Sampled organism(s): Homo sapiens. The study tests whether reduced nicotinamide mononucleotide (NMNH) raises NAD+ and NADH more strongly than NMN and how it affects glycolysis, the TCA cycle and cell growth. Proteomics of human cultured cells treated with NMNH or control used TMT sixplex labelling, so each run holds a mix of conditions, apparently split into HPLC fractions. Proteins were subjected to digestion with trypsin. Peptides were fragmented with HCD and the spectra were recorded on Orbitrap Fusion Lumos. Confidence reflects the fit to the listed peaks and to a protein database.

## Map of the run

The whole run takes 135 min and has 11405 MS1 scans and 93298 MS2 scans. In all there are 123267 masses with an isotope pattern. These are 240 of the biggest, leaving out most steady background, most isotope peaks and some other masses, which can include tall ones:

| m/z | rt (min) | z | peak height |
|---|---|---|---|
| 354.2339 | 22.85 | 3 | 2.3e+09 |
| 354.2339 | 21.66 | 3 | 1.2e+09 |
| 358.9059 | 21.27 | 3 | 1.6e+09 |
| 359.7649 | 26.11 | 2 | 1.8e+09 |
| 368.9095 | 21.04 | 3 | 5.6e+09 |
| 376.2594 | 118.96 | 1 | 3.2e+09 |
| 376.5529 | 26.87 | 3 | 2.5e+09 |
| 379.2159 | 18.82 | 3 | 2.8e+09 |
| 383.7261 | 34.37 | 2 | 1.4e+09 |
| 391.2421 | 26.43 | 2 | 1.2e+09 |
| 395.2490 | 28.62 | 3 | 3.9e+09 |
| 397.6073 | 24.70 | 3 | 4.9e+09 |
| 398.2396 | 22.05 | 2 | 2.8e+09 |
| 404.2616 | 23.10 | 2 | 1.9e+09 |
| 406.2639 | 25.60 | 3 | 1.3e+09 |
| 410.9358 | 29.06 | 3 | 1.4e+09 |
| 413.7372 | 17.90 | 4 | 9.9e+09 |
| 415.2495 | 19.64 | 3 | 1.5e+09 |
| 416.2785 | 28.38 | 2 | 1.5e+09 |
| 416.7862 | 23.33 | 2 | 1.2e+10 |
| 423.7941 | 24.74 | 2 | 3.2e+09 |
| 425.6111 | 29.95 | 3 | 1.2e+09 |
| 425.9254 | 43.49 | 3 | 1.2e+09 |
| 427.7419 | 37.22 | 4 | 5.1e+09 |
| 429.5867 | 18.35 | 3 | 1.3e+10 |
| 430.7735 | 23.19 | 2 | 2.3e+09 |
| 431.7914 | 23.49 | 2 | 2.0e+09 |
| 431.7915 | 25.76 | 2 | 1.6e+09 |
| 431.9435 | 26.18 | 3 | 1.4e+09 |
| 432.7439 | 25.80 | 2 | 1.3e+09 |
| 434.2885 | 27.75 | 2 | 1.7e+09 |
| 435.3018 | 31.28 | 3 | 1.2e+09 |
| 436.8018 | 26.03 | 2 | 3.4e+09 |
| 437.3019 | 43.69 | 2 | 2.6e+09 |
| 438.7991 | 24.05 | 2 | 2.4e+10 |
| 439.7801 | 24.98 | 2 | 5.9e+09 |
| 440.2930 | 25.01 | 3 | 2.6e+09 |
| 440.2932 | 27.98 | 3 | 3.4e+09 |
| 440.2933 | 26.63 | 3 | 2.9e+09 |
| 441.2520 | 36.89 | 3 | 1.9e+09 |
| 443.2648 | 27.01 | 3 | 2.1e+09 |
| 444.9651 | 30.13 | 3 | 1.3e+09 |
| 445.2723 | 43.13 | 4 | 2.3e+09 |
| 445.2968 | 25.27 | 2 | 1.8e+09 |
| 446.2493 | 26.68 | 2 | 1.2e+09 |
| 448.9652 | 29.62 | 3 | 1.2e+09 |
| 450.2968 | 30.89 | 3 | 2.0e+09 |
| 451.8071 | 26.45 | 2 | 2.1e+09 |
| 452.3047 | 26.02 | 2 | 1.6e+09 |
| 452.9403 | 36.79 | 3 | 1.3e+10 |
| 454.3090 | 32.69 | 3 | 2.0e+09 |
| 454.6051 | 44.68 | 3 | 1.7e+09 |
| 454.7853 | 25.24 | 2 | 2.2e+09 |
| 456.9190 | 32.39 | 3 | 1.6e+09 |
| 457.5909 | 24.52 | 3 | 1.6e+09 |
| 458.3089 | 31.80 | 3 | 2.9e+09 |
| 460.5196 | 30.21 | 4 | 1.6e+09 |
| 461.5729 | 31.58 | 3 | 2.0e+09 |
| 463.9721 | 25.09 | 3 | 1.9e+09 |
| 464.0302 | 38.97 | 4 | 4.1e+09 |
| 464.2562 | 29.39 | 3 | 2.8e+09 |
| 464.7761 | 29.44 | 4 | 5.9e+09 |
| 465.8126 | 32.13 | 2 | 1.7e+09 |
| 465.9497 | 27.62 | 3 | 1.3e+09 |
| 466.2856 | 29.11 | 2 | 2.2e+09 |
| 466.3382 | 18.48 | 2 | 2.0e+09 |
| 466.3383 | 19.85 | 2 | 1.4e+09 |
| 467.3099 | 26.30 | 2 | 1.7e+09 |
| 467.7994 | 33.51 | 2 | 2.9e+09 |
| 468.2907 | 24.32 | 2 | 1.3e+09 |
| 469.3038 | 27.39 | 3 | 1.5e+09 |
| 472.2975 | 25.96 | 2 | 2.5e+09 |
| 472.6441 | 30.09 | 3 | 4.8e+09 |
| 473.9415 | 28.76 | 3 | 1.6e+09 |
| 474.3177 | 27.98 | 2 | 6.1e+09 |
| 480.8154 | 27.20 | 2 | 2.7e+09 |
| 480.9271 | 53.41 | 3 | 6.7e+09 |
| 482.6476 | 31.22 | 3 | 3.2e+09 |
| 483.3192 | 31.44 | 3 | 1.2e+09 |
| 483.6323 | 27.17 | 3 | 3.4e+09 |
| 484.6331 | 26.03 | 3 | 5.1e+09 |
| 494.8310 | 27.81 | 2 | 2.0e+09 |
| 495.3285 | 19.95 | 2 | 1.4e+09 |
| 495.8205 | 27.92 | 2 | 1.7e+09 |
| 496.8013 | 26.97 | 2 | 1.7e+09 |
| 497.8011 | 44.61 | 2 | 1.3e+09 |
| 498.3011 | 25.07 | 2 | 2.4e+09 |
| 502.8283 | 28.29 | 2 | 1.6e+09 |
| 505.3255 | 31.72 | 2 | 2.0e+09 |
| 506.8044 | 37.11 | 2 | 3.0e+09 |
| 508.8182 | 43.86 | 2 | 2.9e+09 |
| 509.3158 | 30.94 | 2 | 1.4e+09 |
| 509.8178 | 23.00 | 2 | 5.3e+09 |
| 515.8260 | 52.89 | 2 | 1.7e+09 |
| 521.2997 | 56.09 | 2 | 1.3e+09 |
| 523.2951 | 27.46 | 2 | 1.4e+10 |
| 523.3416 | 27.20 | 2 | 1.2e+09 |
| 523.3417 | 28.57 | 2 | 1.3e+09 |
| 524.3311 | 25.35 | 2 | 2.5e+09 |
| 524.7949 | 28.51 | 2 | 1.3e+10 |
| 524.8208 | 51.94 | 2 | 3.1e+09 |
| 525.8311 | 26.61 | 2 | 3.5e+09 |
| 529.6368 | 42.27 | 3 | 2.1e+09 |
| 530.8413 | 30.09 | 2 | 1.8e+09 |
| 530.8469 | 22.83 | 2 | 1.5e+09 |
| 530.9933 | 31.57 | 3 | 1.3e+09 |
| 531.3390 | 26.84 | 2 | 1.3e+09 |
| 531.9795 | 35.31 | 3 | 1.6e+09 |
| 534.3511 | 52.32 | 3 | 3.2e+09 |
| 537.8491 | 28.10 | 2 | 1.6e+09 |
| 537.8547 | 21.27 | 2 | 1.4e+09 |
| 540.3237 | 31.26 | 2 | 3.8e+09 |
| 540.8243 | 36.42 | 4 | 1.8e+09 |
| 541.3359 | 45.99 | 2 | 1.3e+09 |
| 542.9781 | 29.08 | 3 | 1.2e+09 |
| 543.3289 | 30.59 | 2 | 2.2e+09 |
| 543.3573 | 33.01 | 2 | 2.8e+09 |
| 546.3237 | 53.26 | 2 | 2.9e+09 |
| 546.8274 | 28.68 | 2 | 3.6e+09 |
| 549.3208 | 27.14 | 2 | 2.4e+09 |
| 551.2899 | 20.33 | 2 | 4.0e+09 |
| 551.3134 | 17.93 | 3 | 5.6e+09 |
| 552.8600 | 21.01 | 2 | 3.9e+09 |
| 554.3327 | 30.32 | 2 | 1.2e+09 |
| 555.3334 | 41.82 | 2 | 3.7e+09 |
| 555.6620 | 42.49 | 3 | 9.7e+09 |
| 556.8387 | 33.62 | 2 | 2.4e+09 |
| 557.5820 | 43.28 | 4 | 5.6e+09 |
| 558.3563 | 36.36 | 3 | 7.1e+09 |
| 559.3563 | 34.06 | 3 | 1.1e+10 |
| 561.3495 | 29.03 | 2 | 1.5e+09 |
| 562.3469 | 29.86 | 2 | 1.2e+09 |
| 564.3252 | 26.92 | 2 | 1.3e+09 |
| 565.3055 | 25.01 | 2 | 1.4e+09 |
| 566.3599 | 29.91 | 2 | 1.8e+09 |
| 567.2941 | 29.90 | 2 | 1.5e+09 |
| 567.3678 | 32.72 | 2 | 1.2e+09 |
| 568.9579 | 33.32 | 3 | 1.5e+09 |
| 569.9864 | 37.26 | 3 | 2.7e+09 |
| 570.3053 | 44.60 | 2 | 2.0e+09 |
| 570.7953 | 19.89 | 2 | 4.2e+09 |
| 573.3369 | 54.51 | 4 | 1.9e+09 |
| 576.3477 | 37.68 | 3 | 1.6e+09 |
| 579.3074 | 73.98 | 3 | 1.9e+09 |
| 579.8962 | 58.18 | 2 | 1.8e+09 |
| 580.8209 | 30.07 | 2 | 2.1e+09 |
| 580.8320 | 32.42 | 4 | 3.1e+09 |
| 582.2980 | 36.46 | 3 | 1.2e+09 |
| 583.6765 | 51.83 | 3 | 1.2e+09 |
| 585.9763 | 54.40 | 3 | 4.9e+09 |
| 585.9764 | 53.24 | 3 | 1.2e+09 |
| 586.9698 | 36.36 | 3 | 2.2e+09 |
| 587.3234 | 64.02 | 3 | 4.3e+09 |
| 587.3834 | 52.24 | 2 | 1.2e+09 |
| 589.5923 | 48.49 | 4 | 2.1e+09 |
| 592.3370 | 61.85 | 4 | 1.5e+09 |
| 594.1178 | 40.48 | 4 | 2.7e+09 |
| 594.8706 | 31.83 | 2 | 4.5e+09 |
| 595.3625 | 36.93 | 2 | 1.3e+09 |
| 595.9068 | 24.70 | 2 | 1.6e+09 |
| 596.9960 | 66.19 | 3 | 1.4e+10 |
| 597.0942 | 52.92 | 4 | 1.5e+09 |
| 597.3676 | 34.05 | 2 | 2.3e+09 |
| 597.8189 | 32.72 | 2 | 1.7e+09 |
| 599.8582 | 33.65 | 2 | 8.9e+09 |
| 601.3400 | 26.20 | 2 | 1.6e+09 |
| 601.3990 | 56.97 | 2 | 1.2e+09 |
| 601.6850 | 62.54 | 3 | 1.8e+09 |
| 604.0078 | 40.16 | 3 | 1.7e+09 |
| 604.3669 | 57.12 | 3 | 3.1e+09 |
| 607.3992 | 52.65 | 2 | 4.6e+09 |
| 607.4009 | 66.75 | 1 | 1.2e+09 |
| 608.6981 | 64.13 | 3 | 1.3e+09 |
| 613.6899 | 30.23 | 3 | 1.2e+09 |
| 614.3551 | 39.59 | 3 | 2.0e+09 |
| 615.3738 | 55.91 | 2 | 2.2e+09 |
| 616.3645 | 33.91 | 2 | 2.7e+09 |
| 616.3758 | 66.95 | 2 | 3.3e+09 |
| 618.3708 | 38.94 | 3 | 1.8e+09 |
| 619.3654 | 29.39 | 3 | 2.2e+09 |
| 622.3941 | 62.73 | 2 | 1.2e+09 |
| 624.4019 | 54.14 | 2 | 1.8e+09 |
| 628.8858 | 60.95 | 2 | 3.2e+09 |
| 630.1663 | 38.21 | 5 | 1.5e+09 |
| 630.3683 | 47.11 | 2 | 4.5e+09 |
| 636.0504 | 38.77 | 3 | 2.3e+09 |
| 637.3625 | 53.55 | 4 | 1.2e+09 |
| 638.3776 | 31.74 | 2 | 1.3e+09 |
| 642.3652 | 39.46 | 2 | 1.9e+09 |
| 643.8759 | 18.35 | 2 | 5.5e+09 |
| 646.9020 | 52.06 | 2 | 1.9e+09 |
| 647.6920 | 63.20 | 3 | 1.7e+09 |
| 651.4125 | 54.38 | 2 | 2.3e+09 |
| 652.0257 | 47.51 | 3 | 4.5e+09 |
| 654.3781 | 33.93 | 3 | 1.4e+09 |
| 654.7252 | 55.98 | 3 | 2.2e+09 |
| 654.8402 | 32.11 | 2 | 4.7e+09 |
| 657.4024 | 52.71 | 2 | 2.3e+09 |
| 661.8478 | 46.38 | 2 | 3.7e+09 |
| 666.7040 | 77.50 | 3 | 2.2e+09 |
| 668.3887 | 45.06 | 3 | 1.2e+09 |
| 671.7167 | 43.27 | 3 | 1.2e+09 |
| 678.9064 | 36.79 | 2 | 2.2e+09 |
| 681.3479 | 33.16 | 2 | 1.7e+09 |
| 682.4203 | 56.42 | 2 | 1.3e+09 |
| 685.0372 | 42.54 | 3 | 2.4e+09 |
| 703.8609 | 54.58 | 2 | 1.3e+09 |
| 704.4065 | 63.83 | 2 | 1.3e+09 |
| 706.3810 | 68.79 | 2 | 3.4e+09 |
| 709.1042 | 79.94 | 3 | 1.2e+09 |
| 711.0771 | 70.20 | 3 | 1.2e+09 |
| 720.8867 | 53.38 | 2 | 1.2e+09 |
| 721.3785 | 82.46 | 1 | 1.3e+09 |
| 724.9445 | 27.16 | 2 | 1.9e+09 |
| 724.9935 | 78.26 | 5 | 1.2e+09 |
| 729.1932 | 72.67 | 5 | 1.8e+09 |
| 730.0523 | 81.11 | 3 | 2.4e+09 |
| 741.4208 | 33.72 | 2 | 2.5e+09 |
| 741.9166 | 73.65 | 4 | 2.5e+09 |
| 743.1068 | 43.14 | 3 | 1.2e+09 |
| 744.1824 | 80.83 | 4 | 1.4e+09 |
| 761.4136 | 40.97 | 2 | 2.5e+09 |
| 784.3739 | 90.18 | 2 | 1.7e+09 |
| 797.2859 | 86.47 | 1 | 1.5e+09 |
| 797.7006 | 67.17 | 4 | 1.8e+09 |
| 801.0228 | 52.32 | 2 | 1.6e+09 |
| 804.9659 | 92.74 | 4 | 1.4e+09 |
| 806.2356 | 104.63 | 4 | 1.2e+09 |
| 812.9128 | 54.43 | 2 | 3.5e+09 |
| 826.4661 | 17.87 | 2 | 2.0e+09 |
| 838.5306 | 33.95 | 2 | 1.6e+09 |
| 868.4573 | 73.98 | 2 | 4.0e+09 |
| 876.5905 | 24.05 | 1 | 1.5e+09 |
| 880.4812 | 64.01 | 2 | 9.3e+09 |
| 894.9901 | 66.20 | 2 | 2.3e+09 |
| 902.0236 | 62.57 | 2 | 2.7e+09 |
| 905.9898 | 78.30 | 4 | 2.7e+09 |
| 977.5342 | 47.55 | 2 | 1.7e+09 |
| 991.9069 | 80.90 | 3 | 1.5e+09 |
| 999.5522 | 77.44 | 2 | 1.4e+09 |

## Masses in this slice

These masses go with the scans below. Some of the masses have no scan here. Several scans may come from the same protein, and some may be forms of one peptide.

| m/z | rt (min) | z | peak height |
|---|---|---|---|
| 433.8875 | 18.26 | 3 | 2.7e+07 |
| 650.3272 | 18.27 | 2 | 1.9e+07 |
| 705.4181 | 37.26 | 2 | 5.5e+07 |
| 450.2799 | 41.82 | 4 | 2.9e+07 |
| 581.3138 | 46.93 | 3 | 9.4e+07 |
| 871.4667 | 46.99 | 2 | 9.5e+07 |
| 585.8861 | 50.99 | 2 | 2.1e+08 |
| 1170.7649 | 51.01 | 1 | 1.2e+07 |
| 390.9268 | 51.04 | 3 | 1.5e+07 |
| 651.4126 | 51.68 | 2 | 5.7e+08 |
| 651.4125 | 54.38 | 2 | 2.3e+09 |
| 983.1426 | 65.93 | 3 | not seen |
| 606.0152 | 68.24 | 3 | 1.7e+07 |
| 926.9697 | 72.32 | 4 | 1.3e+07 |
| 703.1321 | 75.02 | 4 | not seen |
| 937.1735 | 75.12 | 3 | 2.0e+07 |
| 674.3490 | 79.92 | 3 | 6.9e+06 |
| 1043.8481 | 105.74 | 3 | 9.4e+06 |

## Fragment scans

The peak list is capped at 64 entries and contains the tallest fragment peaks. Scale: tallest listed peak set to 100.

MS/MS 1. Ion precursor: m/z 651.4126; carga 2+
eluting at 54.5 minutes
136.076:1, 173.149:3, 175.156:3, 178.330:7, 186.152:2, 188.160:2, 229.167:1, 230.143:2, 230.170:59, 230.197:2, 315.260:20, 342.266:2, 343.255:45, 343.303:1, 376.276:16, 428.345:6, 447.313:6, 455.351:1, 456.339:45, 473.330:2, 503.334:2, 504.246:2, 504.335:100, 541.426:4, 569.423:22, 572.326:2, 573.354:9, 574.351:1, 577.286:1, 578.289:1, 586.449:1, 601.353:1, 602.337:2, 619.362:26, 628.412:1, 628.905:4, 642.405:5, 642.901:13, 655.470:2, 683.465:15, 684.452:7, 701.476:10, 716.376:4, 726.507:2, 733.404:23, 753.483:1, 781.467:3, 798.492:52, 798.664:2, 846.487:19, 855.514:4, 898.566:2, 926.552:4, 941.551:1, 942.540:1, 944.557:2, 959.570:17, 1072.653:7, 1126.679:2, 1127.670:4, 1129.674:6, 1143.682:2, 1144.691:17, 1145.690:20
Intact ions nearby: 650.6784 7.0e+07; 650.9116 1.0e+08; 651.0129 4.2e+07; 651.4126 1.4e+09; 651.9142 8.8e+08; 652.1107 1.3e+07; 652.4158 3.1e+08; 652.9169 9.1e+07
Peptide matches: unknown

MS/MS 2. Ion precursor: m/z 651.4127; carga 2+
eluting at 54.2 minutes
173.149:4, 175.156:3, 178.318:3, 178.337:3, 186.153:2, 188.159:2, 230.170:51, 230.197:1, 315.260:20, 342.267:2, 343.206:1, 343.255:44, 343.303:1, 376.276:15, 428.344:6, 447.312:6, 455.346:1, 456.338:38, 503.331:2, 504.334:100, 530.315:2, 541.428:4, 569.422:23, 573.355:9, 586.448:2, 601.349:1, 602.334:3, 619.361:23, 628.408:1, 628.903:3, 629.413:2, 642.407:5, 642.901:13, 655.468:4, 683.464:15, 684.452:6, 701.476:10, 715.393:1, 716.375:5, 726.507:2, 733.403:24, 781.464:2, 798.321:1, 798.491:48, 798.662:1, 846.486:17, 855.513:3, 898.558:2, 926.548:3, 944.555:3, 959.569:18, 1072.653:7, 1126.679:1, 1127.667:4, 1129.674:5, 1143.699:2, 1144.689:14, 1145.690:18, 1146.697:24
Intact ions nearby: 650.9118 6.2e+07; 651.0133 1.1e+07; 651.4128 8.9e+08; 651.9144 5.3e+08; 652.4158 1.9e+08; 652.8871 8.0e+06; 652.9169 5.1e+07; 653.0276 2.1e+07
Peptide matches: no peptide assigned

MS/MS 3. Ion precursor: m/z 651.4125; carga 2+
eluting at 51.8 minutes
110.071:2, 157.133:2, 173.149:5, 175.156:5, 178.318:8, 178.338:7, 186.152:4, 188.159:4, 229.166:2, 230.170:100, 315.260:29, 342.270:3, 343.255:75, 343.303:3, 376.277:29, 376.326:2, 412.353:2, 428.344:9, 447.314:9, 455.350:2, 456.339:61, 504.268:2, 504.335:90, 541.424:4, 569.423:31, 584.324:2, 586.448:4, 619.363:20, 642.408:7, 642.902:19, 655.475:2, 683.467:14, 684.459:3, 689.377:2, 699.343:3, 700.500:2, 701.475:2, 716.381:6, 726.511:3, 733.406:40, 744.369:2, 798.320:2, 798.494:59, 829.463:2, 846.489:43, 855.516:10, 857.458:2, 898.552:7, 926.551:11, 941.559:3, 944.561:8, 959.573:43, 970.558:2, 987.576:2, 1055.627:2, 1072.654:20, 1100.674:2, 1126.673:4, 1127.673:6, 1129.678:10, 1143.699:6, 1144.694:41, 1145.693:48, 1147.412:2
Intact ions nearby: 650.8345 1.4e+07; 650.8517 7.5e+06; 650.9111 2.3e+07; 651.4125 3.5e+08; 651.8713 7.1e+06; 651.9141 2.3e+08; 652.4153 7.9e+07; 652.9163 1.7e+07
Peptide matches: unidentified

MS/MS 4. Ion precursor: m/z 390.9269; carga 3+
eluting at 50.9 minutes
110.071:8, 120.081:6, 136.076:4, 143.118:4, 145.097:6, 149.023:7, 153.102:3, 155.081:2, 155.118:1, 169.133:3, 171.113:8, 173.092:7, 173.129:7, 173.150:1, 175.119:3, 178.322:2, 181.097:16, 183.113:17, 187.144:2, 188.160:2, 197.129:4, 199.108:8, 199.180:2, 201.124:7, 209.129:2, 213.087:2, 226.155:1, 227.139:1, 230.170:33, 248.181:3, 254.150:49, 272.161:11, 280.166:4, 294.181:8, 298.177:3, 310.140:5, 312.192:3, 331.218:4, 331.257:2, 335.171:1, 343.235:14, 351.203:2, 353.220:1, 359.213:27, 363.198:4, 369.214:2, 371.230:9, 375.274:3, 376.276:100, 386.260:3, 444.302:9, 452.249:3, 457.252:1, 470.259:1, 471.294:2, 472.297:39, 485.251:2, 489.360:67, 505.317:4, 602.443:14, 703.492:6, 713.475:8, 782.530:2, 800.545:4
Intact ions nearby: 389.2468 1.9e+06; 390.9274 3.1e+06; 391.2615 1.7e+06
Peptide matches: {"VTAVPTLLK[+229.1629]": "high, 99%"}
Protein: Thioredoxin domain-containing protein 17 (TXNDC17, Q9BRA2)
Annotation: 143.12 -> internal-AV-CO | 145.10 -> internal-TA-CO | 155.08 -> internal-TA-H2O | 169.13 -> internal-VP-CO | 171.11 -> internal-AV | 173.09 -> internal-TA | 173.13 -> a2 | 181.10 -> internal-PT-H2O | 183.11 -> b2-H2O | 197.13 -> internal-VP | 199.11 -> internal-PT | 201.12 -> b2 | 230.17 -> cleaved tag | 254.15 -> b3-H2O | 272.16 -> b3 | 280.17 -> internal-VPT-H2O | 294.18 -> internal-PTL-H2O | 298.18 -> internal-VPT | 312.19 -> internal-PTL | 343.24 -> a4 | 353.22 -> b4-H2O | 369.21 -> internal-TAVP | 371.23 -> b4 | 376.28 -> y1 | 489.36 -> y2 | 602.44 -> y3 | 703.49 -> y4 | 782.53 -> y5-H2O | 800.55 -> y5

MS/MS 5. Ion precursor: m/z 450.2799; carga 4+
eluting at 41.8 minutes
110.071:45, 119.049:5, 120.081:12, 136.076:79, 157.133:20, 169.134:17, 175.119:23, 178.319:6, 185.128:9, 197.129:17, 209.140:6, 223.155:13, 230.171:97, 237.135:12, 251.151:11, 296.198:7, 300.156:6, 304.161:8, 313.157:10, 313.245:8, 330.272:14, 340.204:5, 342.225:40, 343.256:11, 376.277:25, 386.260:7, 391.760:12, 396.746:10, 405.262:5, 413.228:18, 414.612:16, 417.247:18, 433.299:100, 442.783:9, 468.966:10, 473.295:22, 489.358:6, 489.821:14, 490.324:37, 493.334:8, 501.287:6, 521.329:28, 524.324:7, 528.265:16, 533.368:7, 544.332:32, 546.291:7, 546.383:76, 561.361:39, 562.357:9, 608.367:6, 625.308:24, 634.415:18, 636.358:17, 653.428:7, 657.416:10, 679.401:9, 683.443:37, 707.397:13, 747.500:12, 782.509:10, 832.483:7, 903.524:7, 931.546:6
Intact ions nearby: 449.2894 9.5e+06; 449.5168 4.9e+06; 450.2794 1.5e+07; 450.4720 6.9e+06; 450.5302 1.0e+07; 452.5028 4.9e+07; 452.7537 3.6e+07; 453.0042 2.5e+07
Peptide matches: {"LADK[+229.1629]YPVVHIGK[+229.1629]": "high, 99%"}
Protein: Procollagen-lysine,2-oxoglutarate 5-dioxygenase 2 (PLOD2, O00469)
Annotation: 110.07 -> imm H | 136.08 -> imm Y | 157.13 -> a2 | 185.13 -> b2 | 230.17 -> cleaved tag | 296.20 -> internal-PVV | 300.16 -> b3 | 342.23 -> y4 2+ | 376.28 -> y1 | 391.76 -> y5 2+ | 433.30 -> y2 | 489.82 -> y7 2+ | 544.33 -> internal-ADK[+229.1629] | 546.38 -> y3 | 636.36 -> internal-DK[+229.1629]Y | 657.42 -> b4 | 683.44 -> y4 | 707.40 -> internal-ADK[+229.1629]Y | 782.51 -> y5

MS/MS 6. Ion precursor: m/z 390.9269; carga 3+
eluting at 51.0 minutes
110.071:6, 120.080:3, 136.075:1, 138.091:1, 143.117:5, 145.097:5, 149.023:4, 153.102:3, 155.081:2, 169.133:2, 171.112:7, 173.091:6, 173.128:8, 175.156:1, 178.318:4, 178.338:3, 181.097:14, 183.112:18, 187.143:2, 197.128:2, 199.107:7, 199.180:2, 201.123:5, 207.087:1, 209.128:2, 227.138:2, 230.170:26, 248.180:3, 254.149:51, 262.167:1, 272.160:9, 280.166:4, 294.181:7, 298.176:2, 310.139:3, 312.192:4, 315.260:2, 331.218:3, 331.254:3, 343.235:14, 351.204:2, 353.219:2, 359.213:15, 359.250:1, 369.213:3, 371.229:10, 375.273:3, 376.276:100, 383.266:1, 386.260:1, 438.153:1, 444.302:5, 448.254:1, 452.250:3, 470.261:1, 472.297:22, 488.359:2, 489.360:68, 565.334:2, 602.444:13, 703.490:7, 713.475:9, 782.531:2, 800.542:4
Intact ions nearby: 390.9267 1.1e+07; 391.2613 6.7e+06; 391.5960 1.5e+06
Same precursor as scan 4 and at about the same time. Recurring here: that scan's b2, b3, b4, y1, y2, y3, y4 and y5.
Peptide matches: {"VTAVPTLLK[+229.1629]": "high, 99%"}
Protein: Thioredoxin domain-containing protein 17 (TXNDC17, Q9BRA2)
Annotation: 143.12 -> internal-AV-CO | 145.10 -> internal-TA-CO | 155.08 -> internal-TA-H2O | 169.13 -> internal-VP-CO | 171.11 -> internal-AV | 173.09 -> internal-TA | 173.13 -> a2 | 181.10 -> internal-PT-H2O | 183.11 -> b2-H2O | 197.13 -> internal-VP | 199.11 -> internal-PT | 201.12 -> b2 | 230.17 -> cleaved tag | 254.15 -> b3-H2O | 272.16 -> b3 | 280.17 -> internal-VPT-H2O | 294.18 -> internal-PTL-H2O | 298.18 -> internal-VPT | 312.19 -> internal-PTL | 343.24 -> a4 | 353.22 -> b4-H2O | 359.25 -> y1-NH3 | 369.21 -> internal-TAVP | 371.23 -> b4 | 376.28 -> y1 | 489.36 -> y2 | 602.44 -> y3 | 703.49 -> y4 | 782.53 -> y5-H2O | 800.54 -> y5

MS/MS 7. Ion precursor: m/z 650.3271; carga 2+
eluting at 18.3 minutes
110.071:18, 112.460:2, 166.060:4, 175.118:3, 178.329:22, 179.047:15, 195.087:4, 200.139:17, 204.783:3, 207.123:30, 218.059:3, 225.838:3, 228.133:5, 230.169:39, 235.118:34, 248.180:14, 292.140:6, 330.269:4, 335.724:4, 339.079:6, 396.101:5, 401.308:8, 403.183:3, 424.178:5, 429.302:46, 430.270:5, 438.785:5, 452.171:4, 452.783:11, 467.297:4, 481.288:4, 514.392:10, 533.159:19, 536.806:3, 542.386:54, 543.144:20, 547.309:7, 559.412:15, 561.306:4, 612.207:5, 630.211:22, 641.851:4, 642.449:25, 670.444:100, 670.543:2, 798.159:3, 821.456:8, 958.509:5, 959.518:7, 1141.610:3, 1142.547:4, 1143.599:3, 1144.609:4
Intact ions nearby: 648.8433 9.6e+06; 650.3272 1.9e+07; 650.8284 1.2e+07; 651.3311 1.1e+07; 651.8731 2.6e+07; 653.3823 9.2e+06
Peptide matches: {"K[+229.1629]ALQPHGC[+57.0215]C[+57.0215]": "fairly high, 90%"}
Protein: Uroporphyrinogen-III synthase (Mgu, P10746)
Annotation: 110.07 -> imm H | 179.05 -> y1 | 195.09 -> internal-HG | 207.12 -> internal-PH-CO | 218.06 -> internal-GC[+57.0215] | 230.17 -> cleaved tag | 235.12 -> internal-PH | 292.14 -> internal-PHG | 330.27 -> a1 | 335.72 -> b4 2+ | 339.08 -> y2 | 396.10 -> y3 | 401.31 -> a2 | 429.30 -> b2 | 452.17 -> internal-PHGC[+57.0215] | 452.78 -> b6 2+ | 481.29 -> b7 2+ | 514.39 -> a3 | 533.16 -> y4 | 542.39 -> b3 | 561.31 -> b8 2+ | 630.21 -> y5 | 642.45 -> a4 | 670.44 -> b4

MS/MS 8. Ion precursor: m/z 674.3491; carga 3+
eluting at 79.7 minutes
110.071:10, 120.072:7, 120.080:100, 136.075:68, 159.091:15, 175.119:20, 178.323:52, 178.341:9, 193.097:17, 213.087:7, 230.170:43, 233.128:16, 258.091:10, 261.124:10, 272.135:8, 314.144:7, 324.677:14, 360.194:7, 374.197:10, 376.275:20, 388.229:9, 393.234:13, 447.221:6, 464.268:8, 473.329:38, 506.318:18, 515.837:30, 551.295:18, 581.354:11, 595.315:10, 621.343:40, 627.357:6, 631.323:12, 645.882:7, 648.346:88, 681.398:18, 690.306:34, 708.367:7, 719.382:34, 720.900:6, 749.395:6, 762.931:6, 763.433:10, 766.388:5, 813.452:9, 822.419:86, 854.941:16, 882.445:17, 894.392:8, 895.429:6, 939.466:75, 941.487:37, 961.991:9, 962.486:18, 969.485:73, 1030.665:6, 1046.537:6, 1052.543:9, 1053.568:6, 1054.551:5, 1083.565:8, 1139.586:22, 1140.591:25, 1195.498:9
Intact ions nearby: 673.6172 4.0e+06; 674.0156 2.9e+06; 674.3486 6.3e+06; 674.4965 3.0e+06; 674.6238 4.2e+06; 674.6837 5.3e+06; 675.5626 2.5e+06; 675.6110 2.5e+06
Peptide matches: {"[+229.1629]-YLN[+0.9840]SGGFIGYAPYVNR": "high, 99%"}
Protein: Procollagen-lysine,2-oxoglutarate 5-dioxygenase 2 (PLOD2, O00469)
Annotation: 120.08 -> imm F | 136.08 -> imm Y | 175.12 -> y1 | 230.17 -> cleaved tag | 233.13 -> internal-PY-CO | 261.12 -> internal-PY | 272.14 -> y2-NH3 | 324.68 -> y5 2+ | 360.19 -> y6 2+ | 388.23 -> y3 | 393.23 -> b1 | 506.32 -> b2 | 551.30 -> y4 | 621.34 -> b3 | 631.32 -> y5-NH3 | 648.35 -> y5 | 708.37 -> b4 | 719.38 -> y6 | 822.42 -> b6 | 882.45 -> y7 | 939.47 -> y8 | 941.49 -> a7 | 969.49 -> b7 | 1052.54 -> y9 | 1139.59 -> b9 | 1140.59 -> b9 13C

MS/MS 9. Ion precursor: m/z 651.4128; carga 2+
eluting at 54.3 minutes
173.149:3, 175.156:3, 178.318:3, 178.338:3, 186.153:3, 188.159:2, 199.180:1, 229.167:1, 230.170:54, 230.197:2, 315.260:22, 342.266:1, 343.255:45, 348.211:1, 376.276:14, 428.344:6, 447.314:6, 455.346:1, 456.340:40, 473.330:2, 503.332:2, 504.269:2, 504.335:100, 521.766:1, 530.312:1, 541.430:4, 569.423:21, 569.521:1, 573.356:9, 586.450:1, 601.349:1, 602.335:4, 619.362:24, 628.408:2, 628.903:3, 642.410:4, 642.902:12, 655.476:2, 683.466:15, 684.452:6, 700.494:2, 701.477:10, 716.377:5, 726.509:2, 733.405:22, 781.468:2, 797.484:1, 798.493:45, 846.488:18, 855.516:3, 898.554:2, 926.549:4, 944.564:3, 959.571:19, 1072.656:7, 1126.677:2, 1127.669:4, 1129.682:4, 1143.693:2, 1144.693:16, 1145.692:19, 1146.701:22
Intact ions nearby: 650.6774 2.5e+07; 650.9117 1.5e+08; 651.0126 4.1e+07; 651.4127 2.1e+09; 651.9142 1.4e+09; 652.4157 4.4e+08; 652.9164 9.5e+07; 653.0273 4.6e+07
Peptide matches: none found

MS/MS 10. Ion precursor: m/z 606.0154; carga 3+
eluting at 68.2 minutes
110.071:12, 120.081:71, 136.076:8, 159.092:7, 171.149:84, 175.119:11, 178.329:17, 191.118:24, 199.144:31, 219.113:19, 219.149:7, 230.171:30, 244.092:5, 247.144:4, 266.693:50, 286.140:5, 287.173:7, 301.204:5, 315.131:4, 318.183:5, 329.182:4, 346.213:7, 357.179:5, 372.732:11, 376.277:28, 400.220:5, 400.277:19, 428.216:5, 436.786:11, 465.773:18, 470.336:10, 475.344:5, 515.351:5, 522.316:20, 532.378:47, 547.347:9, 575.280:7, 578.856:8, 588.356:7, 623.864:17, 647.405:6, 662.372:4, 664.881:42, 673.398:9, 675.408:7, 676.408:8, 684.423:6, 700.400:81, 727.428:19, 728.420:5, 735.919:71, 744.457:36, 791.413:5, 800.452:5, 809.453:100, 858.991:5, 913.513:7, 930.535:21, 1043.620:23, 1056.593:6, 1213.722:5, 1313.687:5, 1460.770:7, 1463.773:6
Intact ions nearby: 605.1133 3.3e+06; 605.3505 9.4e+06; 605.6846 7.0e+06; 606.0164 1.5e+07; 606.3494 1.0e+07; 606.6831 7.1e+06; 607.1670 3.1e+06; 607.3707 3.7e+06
Peptide matches: {"VVFAADGILWPDK[+229.1629]R": "high, 99%"}
Protein: Procollagen-lysine,2-oxoglutarate 5-dioxygenase 2 (PLOD2, O00469)
Annotation: 120.08 -> imm F | 159.09 -> imm W | 171.15 -> a2 | 175.12 -> y1 | 191.12 -> internal-FA-CO | 199.14 -> b2 | 219.11 -> internal-FA | 219.15 -> internal-VF-CO | 230.17 -> cleaved tag | 244.09 -> internal-ADG | 247.14 -> internal-VF | 266.69 -> y2 2+ | 286.14 -> internal-DGI | 315.13 -> internal-AADG | 318.18 -> internal-VFA | 346.21 -> b3 | 357.18 -> internal-ADGI | 372.73 -> y4 2+ | 465.77 -> y5 2+ | 515.35 -> y2-NH3 | 522.32 -> y6 2+ | 532.38 -> y2 | 578.86 -> y7 2+ | 647.41 -> y3 | 664.88 -> y9 2+ | 700.40 -> y10 2+ | 727.43 -> y4-NH3 | 735.92 -> y11 2+ | 744.46 -> y4 | 800.45 -> y12-H2O 2+ | 809.45 -> y12 2+ | 858.99 -> y13 2+ | 913.51 -> y5-NH3 | 930.54 -> y5 | 1043.62 -> y6 | 1213.72 -> y8

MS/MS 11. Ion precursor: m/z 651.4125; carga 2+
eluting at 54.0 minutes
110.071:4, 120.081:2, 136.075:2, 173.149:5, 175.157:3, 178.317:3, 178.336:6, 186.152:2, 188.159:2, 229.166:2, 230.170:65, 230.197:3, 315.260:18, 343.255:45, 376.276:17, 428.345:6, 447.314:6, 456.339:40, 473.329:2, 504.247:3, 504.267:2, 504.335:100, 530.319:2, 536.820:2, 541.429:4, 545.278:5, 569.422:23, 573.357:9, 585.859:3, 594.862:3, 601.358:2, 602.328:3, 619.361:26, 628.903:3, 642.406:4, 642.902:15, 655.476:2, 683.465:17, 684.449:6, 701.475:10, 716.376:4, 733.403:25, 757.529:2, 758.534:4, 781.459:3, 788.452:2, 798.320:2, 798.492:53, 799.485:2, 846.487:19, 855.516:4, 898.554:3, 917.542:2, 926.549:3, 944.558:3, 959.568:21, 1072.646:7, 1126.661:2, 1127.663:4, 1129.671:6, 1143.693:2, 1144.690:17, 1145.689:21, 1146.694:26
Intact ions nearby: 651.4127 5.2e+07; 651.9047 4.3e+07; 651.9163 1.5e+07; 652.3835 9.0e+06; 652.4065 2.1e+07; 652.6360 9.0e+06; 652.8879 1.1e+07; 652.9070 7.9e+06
Peptide matches: no reliable match

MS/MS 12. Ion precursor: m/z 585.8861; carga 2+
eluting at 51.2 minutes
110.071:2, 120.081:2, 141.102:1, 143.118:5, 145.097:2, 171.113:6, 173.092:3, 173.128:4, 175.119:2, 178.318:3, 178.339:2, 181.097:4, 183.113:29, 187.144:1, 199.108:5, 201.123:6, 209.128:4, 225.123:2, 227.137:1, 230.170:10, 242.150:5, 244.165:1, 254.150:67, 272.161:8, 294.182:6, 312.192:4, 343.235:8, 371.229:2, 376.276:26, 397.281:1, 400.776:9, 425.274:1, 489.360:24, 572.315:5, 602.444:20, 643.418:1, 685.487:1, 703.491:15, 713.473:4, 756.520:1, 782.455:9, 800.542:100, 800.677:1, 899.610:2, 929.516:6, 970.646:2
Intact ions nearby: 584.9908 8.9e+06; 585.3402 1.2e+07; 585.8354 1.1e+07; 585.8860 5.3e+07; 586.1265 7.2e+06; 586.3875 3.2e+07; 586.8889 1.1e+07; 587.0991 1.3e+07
The same neutral mass as scan 4, at another charge and at about the same time. Shared peaks include scan 4's b2, b3, b4, y1, y2, y3, y4 and y5.
Peptide matches: {"VTAVPTLLK[+229.1629]": "high, 99%"}
Protein: Thioredoxin domain-containing protein 17 (TXNDC17, Q9BRA2)
Annotation: 143.12 -> internal-AV-CO | 145.10 -> internal-TA-CO | 171.11 -> internal-AV | 173.09 -> internal-TA | 173.13 -> a2 | 181.10 -> internal-PT-H2O | 183.11 -> b2-H2O | 199.11 -> internal-PT | 201.12 -> b2 | 230.17 -> cleaved tag | 244.17 -> a3 | 254.15 -> b3-H2O | 272.16 -> b3 | 294.18 -> internal-PTL-H2O | 312.19 -> internal-PTL | 343.24 -> a4 | 371.23 -> b4 | 376.28 -> y1 | 400.78 -> y5 2+ | 425.27 -> internal-PTLL | 489.36 -> y2 | 602.44 -> y3 | 685.49 -> y4-H2O | 703.49 -> y4 | 800.54 -> y5 | 899.61 -> y6 | 970.65 -> y7

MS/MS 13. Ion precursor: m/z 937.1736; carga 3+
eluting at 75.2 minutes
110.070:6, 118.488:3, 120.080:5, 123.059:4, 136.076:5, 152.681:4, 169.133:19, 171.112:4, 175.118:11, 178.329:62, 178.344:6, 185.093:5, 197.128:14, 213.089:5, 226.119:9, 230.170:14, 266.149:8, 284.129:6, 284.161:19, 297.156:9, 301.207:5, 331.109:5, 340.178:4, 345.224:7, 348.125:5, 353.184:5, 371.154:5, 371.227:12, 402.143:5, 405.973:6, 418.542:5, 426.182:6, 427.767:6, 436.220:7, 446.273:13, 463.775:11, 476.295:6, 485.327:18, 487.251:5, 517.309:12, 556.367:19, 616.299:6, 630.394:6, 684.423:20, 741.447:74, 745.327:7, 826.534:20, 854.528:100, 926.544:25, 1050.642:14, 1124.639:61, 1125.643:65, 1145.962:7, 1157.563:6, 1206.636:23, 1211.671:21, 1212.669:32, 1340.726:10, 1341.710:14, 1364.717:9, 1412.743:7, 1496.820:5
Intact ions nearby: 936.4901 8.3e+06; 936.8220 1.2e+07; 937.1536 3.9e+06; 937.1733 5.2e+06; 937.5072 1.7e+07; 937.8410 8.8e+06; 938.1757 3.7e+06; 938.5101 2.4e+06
Peptide matches: {"[+229.1629]-ALAAQGLPVSC[+57.0215]TAESPTPQALATGIR": "high, 99%"}
Protein: Uroporphyrinogen-III synthase (Mgu, P10746)
Annotation: 169.13 -> internal-PV-CO | 171.11 -> internal-GL | 175.12 -> y1 | 185.09 -> internal-SP | 197.13 -> internal-PV | 226.12 -> internal-PQ | 230.17 -> cleaved tag | 266.15 -> internal-PVS-H2O | 284.16 -> internal-PVS | 297.16 -> internal-PQA | 301.21 -> b1 | 345.22 -> y3 | 446.27 -> y4 | 463.78 -> y9 2+ | 485.33 -> b3 | 517.31 -> y5 | 556.37 -> b4 | 630.39 -> y6 | 684.42 -> b5 | 741.45 -> b6 | 826.53 -> a7 | 854.53 -> b7 | 926.54 -> y9 | 1050.64 -> b9 | 1124.64 -> y11 | 1125.64 -> y11 13C | 1211.67 -> y12 | 1212.67 -> y12 13C | 1340.73 -> y13

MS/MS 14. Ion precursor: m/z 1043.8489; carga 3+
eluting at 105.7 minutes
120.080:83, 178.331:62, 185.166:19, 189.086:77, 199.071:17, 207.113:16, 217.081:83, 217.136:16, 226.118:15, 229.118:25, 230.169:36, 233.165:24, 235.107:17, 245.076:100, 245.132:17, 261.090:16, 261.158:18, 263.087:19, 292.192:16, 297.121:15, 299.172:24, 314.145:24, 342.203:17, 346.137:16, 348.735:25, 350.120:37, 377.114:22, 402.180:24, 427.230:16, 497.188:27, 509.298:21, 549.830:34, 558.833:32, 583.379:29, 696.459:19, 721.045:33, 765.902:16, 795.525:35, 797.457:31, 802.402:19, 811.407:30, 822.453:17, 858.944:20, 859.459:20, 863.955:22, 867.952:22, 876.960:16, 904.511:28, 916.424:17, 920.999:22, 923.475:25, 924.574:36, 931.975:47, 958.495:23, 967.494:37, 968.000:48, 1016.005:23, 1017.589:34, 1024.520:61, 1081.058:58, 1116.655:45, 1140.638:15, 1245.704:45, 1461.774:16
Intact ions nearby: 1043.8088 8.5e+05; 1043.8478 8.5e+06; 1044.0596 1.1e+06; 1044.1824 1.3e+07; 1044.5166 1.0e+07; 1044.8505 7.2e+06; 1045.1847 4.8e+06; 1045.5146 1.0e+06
Peptide matches: {"YGTPQK[+229.1629]LVESEC[+57.0215]LQANLVEMLFSED": "high, 99%"}
Protein: Thioredoxin domain-containing protein 17 (TXNDC17, Q9BRA2)
Annotation: 120.08 -> imm F | 189.09 -> internal-ES-CO | 199.07 -> internal-ES-H2O | 207.11 -> internal-FS-CO | 217.08 -> internal-ES | 217.14 -> internal-ML-CO | 226.12 -> internal-PQ | 229.12 -> internal-VE | 230.17 -> cleaved tag | 233.17 -> internal-LF-CO | 235.11 -> internal-FS | 245.08 -> y2-H2O | 245.13 -> internal-ML | 261.09 -> internal-EM | 261.16 -> internal-LF | 263.09 -> y2 | 299.17 -> internal-ANL | 314.15 -> internal-QAN | 342.20 -> internal-LVE | 350.12 -> y3 | 377.11 -> internal-SEC[+57.0215] | 402.18 -> internal-C[+57.0215]LQ | 427.23 -> internal-LQAN | 497.19 -> y4 | 509.30 -> b7 2+ | 549.83 -> b8-H2O 2+ | 558.83 -> b8 2+ | 583.38 -> internal-PQK[+229.1629] | 696.46 -> internal-PQK[+229.1629]L | 795.53 -> internal-PQK[+229.1629]LV | 802.40 -> b12-H2O 2+ | 811.41 -> b12 2+ | 858.94 -> b13-H2O 2+ | 867.95 -> b13 2+ | 904.51 -> b6 | 923.48 -> b14-NH3 2+ | 924.57 -> internal-PQK[+229.1629]LVE | 931.98 -> b14 2+ | 958.50 -> b15-H2O 2+ | 967.49 -> b15 2+ | 968.00 -> b15 2+ 13C | 1016.01 -> b16-NH3 2+ | 1017.59 -> b7 | 1024.52 -> b16 2+ | 1081.06 -> b17 2+ | 1116.66 -> b8 | 1245.70 -> b9 | 1461.77 -> b11

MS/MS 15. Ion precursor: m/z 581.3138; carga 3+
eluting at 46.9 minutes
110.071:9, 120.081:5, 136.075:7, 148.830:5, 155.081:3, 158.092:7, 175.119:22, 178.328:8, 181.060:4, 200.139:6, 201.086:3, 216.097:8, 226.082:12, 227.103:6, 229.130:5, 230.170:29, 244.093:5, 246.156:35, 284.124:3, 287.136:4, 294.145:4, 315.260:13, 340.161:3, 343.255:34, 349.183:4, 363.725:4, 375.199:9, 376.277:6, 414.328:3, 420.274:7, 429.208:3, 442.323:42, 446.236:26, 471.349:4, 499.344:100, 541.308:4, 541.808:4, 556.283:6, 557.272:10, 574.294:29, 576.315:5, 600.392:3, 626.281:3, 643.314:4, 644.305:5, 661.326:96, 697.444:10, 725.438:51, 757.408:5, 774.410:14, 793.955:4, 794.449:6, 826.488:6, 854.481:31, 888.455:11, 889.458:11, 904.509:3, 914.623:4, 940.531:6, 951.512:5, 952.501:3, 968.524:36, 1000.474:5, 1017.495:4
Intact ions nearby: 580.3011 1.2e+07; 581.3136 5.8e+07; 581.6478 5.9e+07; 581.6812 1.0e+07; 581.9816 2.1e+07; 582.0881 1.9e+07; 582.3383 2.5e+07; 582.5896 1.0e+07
Peptide matches: {"[+229.1629]-IVGPEENLSQAEAR": "high, 99%"}
Protein: Procollagen-lysine,2-oxoglutarate 5-dioxygenase 2 (PLOD2, O00469)
Annotation: 155.08 -> internal-GP | 158.09 -> y1-NH3 | 175.12 -> y1 | 201.09 -> internal-AE | 216.10 -> internal-SQ | 226.08 -> internal-EN-H2O | 227.10 -> internal-PE | 229.13 -> y2-NH3 | 230.17 -> cleaved tag | 244.09 -> internal-EN | 246.16 -> y2 | 284.12 -> internal-GPE | 287.14 -> internal-SQA | 315.26 -> a1 | 343.26 -> b1 | 375.20 -> y3 | 414.33 -> a2 | 429.21 -> y4-NH3 | 442.32 -> b2 | 446.24 -> y4 | 471.35 -> a3 | 499.34 -> b3 | 556.28 -> y5-H2O | 557.27 -> y5-NH3 | 574.29 -> y5 | 643.31 -> y6-H2O | 644.31 -> y6-NH3 | 661.33 -> y6 | 697.44 -> a5 | 725.44 -> b5 | 774.41 -> y7 | 826.49 -> a6 | 854.48 -> b6 | 888.46 -> y8 | 889.46 -> y8 13C | 940.53 -> a7 | 968.52 -> b7 | 1000.47 -> y9-NH3 | 1017.50 -> y9

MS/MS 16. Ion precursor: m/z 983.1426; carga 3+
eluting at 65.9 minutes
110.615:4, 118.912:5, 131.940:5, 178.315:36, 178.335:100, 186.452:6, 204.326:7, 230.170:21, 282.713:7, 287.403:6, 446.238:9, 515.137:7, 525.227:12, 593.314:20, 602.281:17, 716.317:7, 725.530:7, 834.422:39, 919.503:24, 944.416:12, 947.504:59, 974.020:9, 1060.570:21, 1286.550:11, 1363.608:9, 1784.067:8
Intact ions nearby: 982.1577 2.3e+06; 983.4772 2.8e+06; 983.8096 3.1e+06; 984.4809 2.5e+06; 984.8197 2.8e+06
Peptide matches: {"[+229.1629]-SEFPSGLIPPSNEPATEHPEPQQET": "fairly high, 90%"}
Protein: Melanoma inhibitory activity protein 2 (MIA2, Q96PC5)
Annotation: 230.17 -> cleaved tag | 446.24 -> b2 | 525.23 -> internal-PPSNE | 593.31 -> b3 | 602.28 -> y5 | 834.42 -> b6 | 919.50 -> a7 | 944.42 -> y17 2+ | 947.50 -> b7 | 1060.57 -> b8 | 1363.61 -> y12

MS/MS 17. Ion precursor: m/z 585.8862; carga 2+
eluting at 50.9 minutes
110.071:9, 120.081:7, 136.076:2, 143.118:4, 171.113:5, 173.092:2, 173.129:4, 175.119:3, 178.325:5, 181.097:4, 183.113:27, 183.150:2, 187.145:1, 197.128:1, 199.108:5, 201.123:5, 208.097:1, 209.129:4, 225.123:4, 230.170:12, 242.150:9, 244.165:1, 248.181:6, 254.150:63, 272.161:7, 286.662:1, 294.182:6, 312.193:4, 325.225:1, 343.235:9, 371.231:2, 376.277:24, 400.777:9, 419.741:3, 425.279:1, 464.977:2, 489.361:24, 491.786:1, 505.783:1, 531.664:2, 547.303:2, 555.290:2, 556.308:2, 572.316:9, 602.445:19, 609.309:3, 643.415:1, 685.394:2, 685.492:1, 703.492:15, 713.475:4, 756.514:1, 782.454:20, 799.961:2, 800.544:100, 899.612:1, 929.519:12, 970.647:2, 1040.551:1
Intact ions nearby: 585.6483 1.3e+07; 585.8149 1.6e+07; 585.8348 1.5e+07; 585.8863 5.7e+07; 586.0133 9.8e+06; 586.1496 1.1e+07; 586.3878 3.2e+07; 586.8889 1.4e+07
The same precursor as scan 12 and at about the same time. Recurring here: scan 12's y1, y2, y3, y4, y5, y5 2+, y6 and y7.
Peptide matches: {"VTAVPTLLK[+229.1629]": "high, 99%"}
Protein: Thioredoxin domain-containing protein 17 (TXNDC17, Q9BRA2)
Annotation: 143.12 -> internal-AV-CO | 171.11 -> internal-AV | 173.09 -> internal-TA | 173.13 -> a2 | 181.10 -> internal-PT-H2O | 183.11 -> b2-H2O | 197.13 -> internal-VP | 199.11 -> internal-PT | 201.12 -> b2 | 230.17 -> cleaved tag | 244.17 -> a3 | 254.15 -> b3-H2O | 272.16 -> b3 | 294.18 -> internal-PTL-H2O | 312.19 -> internal-PTL | 343.24 -> a4 | 371.23 -> b4 | 376.28 -> y1 | 400.78 -> y5 2+ | 425.28 -> internal-PTLL | 489.36 -> y2 | 602.45 -> y3 | 703.49 -> y4 | 800.54 -> y5 | 899.61 -> y6 | 970.65 -> y7

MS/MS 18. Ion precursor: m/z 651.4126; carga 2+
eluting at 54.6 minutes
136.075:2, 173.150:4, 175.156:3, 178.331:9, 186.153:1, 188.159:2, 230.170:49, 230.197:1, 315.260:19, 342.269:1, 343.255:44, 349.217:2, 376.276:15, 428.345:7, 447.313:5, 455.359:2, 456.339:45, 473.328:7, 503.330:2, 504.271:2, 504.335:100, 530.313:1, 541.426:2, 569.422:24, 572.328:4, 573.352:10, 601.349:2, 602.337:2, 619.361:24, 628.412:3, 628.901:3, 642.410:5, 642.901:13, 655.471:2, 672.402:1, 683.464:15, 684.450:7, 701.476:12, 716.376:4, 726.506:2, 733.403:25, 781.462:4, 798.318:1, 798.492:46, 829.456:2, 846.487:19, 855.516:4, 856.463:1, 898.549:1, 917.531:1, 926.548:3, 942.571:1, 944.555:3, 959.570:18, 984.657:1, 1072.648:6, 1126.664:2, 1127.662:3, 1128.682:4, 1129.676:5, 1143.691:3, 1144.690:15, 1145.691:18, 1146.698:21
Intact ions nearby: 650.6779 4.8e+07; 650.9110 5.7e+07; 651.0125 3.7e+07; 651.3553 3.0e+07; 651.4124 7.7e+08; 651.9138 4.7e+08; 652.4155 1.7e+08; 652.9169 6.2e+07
Peptide matches: unidentified

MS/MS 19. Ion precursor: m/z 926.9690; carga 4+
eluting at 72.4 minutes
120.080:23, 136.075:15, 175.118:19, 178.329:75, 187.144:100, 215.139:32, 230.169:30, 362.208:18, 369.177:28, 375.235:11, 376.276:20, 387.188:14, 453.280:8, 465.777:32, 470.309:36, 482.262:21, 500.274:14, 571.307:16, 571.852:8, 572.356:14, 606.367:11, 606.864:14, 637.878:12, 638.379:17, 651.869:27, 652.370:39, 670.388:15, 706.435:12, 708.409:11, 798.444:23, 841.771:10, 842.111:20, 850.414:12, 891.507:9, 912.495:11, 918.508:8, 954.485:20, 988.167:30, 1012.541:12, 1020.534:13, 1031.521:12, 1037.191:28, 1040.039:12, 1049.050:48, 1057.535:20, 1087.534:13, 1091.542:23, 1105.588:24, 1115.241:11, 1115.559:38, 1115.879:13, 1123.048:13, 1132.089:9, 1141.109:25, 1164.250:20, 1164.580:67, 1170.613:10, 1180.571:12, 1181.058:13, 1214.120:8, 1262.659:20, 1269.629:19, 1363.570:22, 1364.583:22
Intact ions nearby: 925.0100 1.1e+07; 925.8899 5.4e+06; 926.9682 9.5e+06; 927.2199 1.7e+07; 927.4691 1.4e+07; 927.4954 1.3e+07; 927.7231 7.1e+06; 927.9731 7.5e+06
Peptide matches: {"TIFAYFTGSK[+229.1629]DAGGK[+229.1629]SWC[+57.0215]PDC[+57.0215]VQAEPVVR": "high, 99%"}
Protein: Thioredoxin domain-containing protein 17 (TXNDC17, Q9BRA2)
Annotation: 120.08 -> imm F | 136.08 -> imm Y | 175.12 -> y1 | 187.14 -> a2 | 215.14 -> b2 | 230.17 -> cleaved tag | 362.21 -> b3 | 453.28 -> y4-NH3 | 470.31 -> y4 | 652.37 -> y6-H2O | 670.39 -> y6 | 798.44 -> y7 | 954.49 -> y22 3+ | 988.17 -> y23 3+ | 1037.19 -> y24 3+ | 1057.54 -> y9 | 1087.53 -> y17 2+ | 1091.54 -> y25 3+ | 1115.24 -> y26 3+ | 1123.05 -> y18 2+ | 1164.25 -> y27 3+ | 1164.58 -> y27 3+ 13C | 1180.57 -> y19 2+ | 1269.63 -> y11

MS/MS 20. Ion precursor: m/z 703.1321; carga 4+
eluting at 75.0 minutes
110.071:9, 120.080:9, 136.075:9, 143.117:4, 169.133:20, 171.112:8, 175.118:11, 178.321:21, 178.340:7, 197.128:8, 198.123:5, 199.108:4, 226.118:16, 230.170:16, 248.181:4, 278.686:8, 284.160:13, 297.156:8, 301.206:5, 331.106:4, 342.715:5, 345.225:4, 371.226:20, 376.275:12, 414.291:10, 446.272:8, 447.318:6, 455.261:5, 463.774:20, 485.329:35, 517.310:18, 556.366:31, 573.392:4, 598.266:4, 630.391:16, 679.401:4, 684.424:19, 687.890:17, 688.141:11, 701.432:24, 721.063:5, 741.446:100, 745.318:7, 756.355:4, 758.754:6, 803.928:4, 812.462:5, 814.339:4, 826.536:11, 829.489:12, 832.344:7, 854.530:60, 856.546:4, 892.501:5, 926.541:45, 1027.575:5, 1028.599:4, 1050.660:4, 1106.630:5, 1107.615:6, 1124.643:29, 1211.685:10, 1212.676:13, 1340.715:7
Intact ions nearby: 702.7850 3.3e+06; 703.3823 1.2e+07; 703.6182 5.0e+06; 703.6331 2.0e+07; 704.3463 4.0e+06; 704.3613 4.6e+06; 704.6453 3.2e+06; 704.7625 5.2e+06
The same neutral mass as scan 13, in a different charge state and at about the same time. Recurring here: that scan's y4, y5, y6, y9, y9 2+, y11, y12 and y13.
Peptide matches: {"[+229.1629]-ALAAQGLPVSC[+57.0215]TAESPTPQALATGIR": "high, 99%"}
Protein: Uroporphyrinogen-III synthase (Mgu, P10746)
Annotation: 143.12 -> internal-GL-CO | 169.13 -> internal-PV-CO | 171.11 -> internal-GL | 175.12 -> y1 | 197.13 -> internal-PV | 198.12 -> internal-PQ-CO | 199.11 -> internal-PT | 226.12 -> internal-PQ | 230.17 -> cleaved tag | 284.16 -> internal-PVS | 297.16 -> internal-PQA | 301.21 -> b1 | 345.23 -> y3 | 414.29 -> b2 | 446.27 -> y4 | 455.26 -> y9-NH3 2+ | 463.77 -> y9 2+ | 485.33 -> b3 | 517.31 -> y5 | 556.37 -> b4 | 630.39 -> y6 | 684.42 -> b5 | 701.43 -> y7 | 741.45 -> b6 | 812.46 -> y8-NH3 | 826.54 -> a7 | 829.49 -> y8 | 854.53 -> b7 | 926.54 -> y9 | 1050.66 -> b9 | 1106.63 -> y11-H2O | 1107.62 -> y11-NH3 | 1124.64 -> y11 | 1211.69 -> y12 | 1340.72 -> y13

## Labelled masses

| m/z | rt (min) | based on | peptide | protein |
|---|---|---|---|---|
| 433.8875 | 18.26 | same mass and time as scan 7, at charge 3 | K[+229.1629]ALQPHGC[+57.0215]C[+57.0215] | Mgu |
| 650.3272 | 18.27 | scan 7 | K[+229.1629]ALQPHGC[+57.0215]C[+57.0215] | Mgu |
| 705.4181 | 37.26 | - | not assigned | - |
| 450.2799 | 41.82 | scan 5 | LADK[+229.1629]YPVVHIGK[+229.1629] | PLOD2 |
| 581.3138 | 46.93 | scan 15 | [+229.1629]-IVGPEENLSQAEAR | PLOD2 |
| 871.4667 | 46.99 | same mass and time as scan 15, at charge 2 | [+229.1629]-IVGPEENLSQAEAR | PLOD2 |
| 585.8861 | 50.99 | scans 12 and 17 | VTAVPTLLK[+229.1629] | TXNDC17 |
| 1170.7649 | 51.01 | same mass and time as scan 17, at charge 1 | VTAVPTLLK[+229.1629] | TXNDC17 |
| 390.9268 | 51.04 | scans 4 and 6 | VTAVPTLLK[+229.1629] | TXNDC17 |
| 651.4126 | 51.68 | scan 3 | not assigned | - |
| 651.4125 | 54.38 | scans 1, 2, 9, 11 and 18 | not assigned | - |
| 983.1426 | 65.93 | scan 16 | [+229.1629]-SEFPSGLIPPSNEPATEHPEPQQET | MIA2 |
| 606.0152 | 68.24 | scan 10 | VVFAADGILWPDK[+229.1629]R | PLOD2 |
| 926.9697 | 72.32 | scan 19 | TIFAYFTGSK[+229.1629]DAGGK[+229.1629]SWC[+57.0215]PDC[+57.0215]VQAEPVVR | TXNDC17 |
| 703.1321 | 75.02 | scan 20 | [+229.1629]-ALAAQGLPVSC[+57.0215]TAESPTPQALATGIR | Mgu |
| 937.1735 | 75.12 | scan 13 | [+229.1629]-ALAAQGLPVSC[+57.0215]TAESPTPQALATGIR | Mgu |
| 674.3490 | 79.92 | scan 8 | [+229.1629]-YLN[+0.9840]SGGFIGYAPYVNR | PLOD2 |
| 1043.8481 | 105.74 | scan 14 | YGTPQK[+229.1629]LVESEC[+57.0215]LQANLVEMLFSED | TXNDC17 |

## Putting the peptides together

- Scans 4, 6, 12, 14, 17 and 19: 3 peptides of Thioredoxin domain-containing protein 17 (TXNDC17, Q9BRA2). These scans cover residues 26-54 and 90-123 of its 123 residues.
- Scans 5, 8, 10 and 15: 4 peptides of Procollagen-lysine,2-oxoglutarate 5-dioxygenase 2 (PLOD2, O00469). These scans cover residues 136-161, 163-178 and 359-372 of its 737 residues.
- Scans 7, 13 and 20: 2 peptides of Uroporphyrinogen-III synthase (Mgu, P10746). These scans cover residues 231-265 of its 265 residues.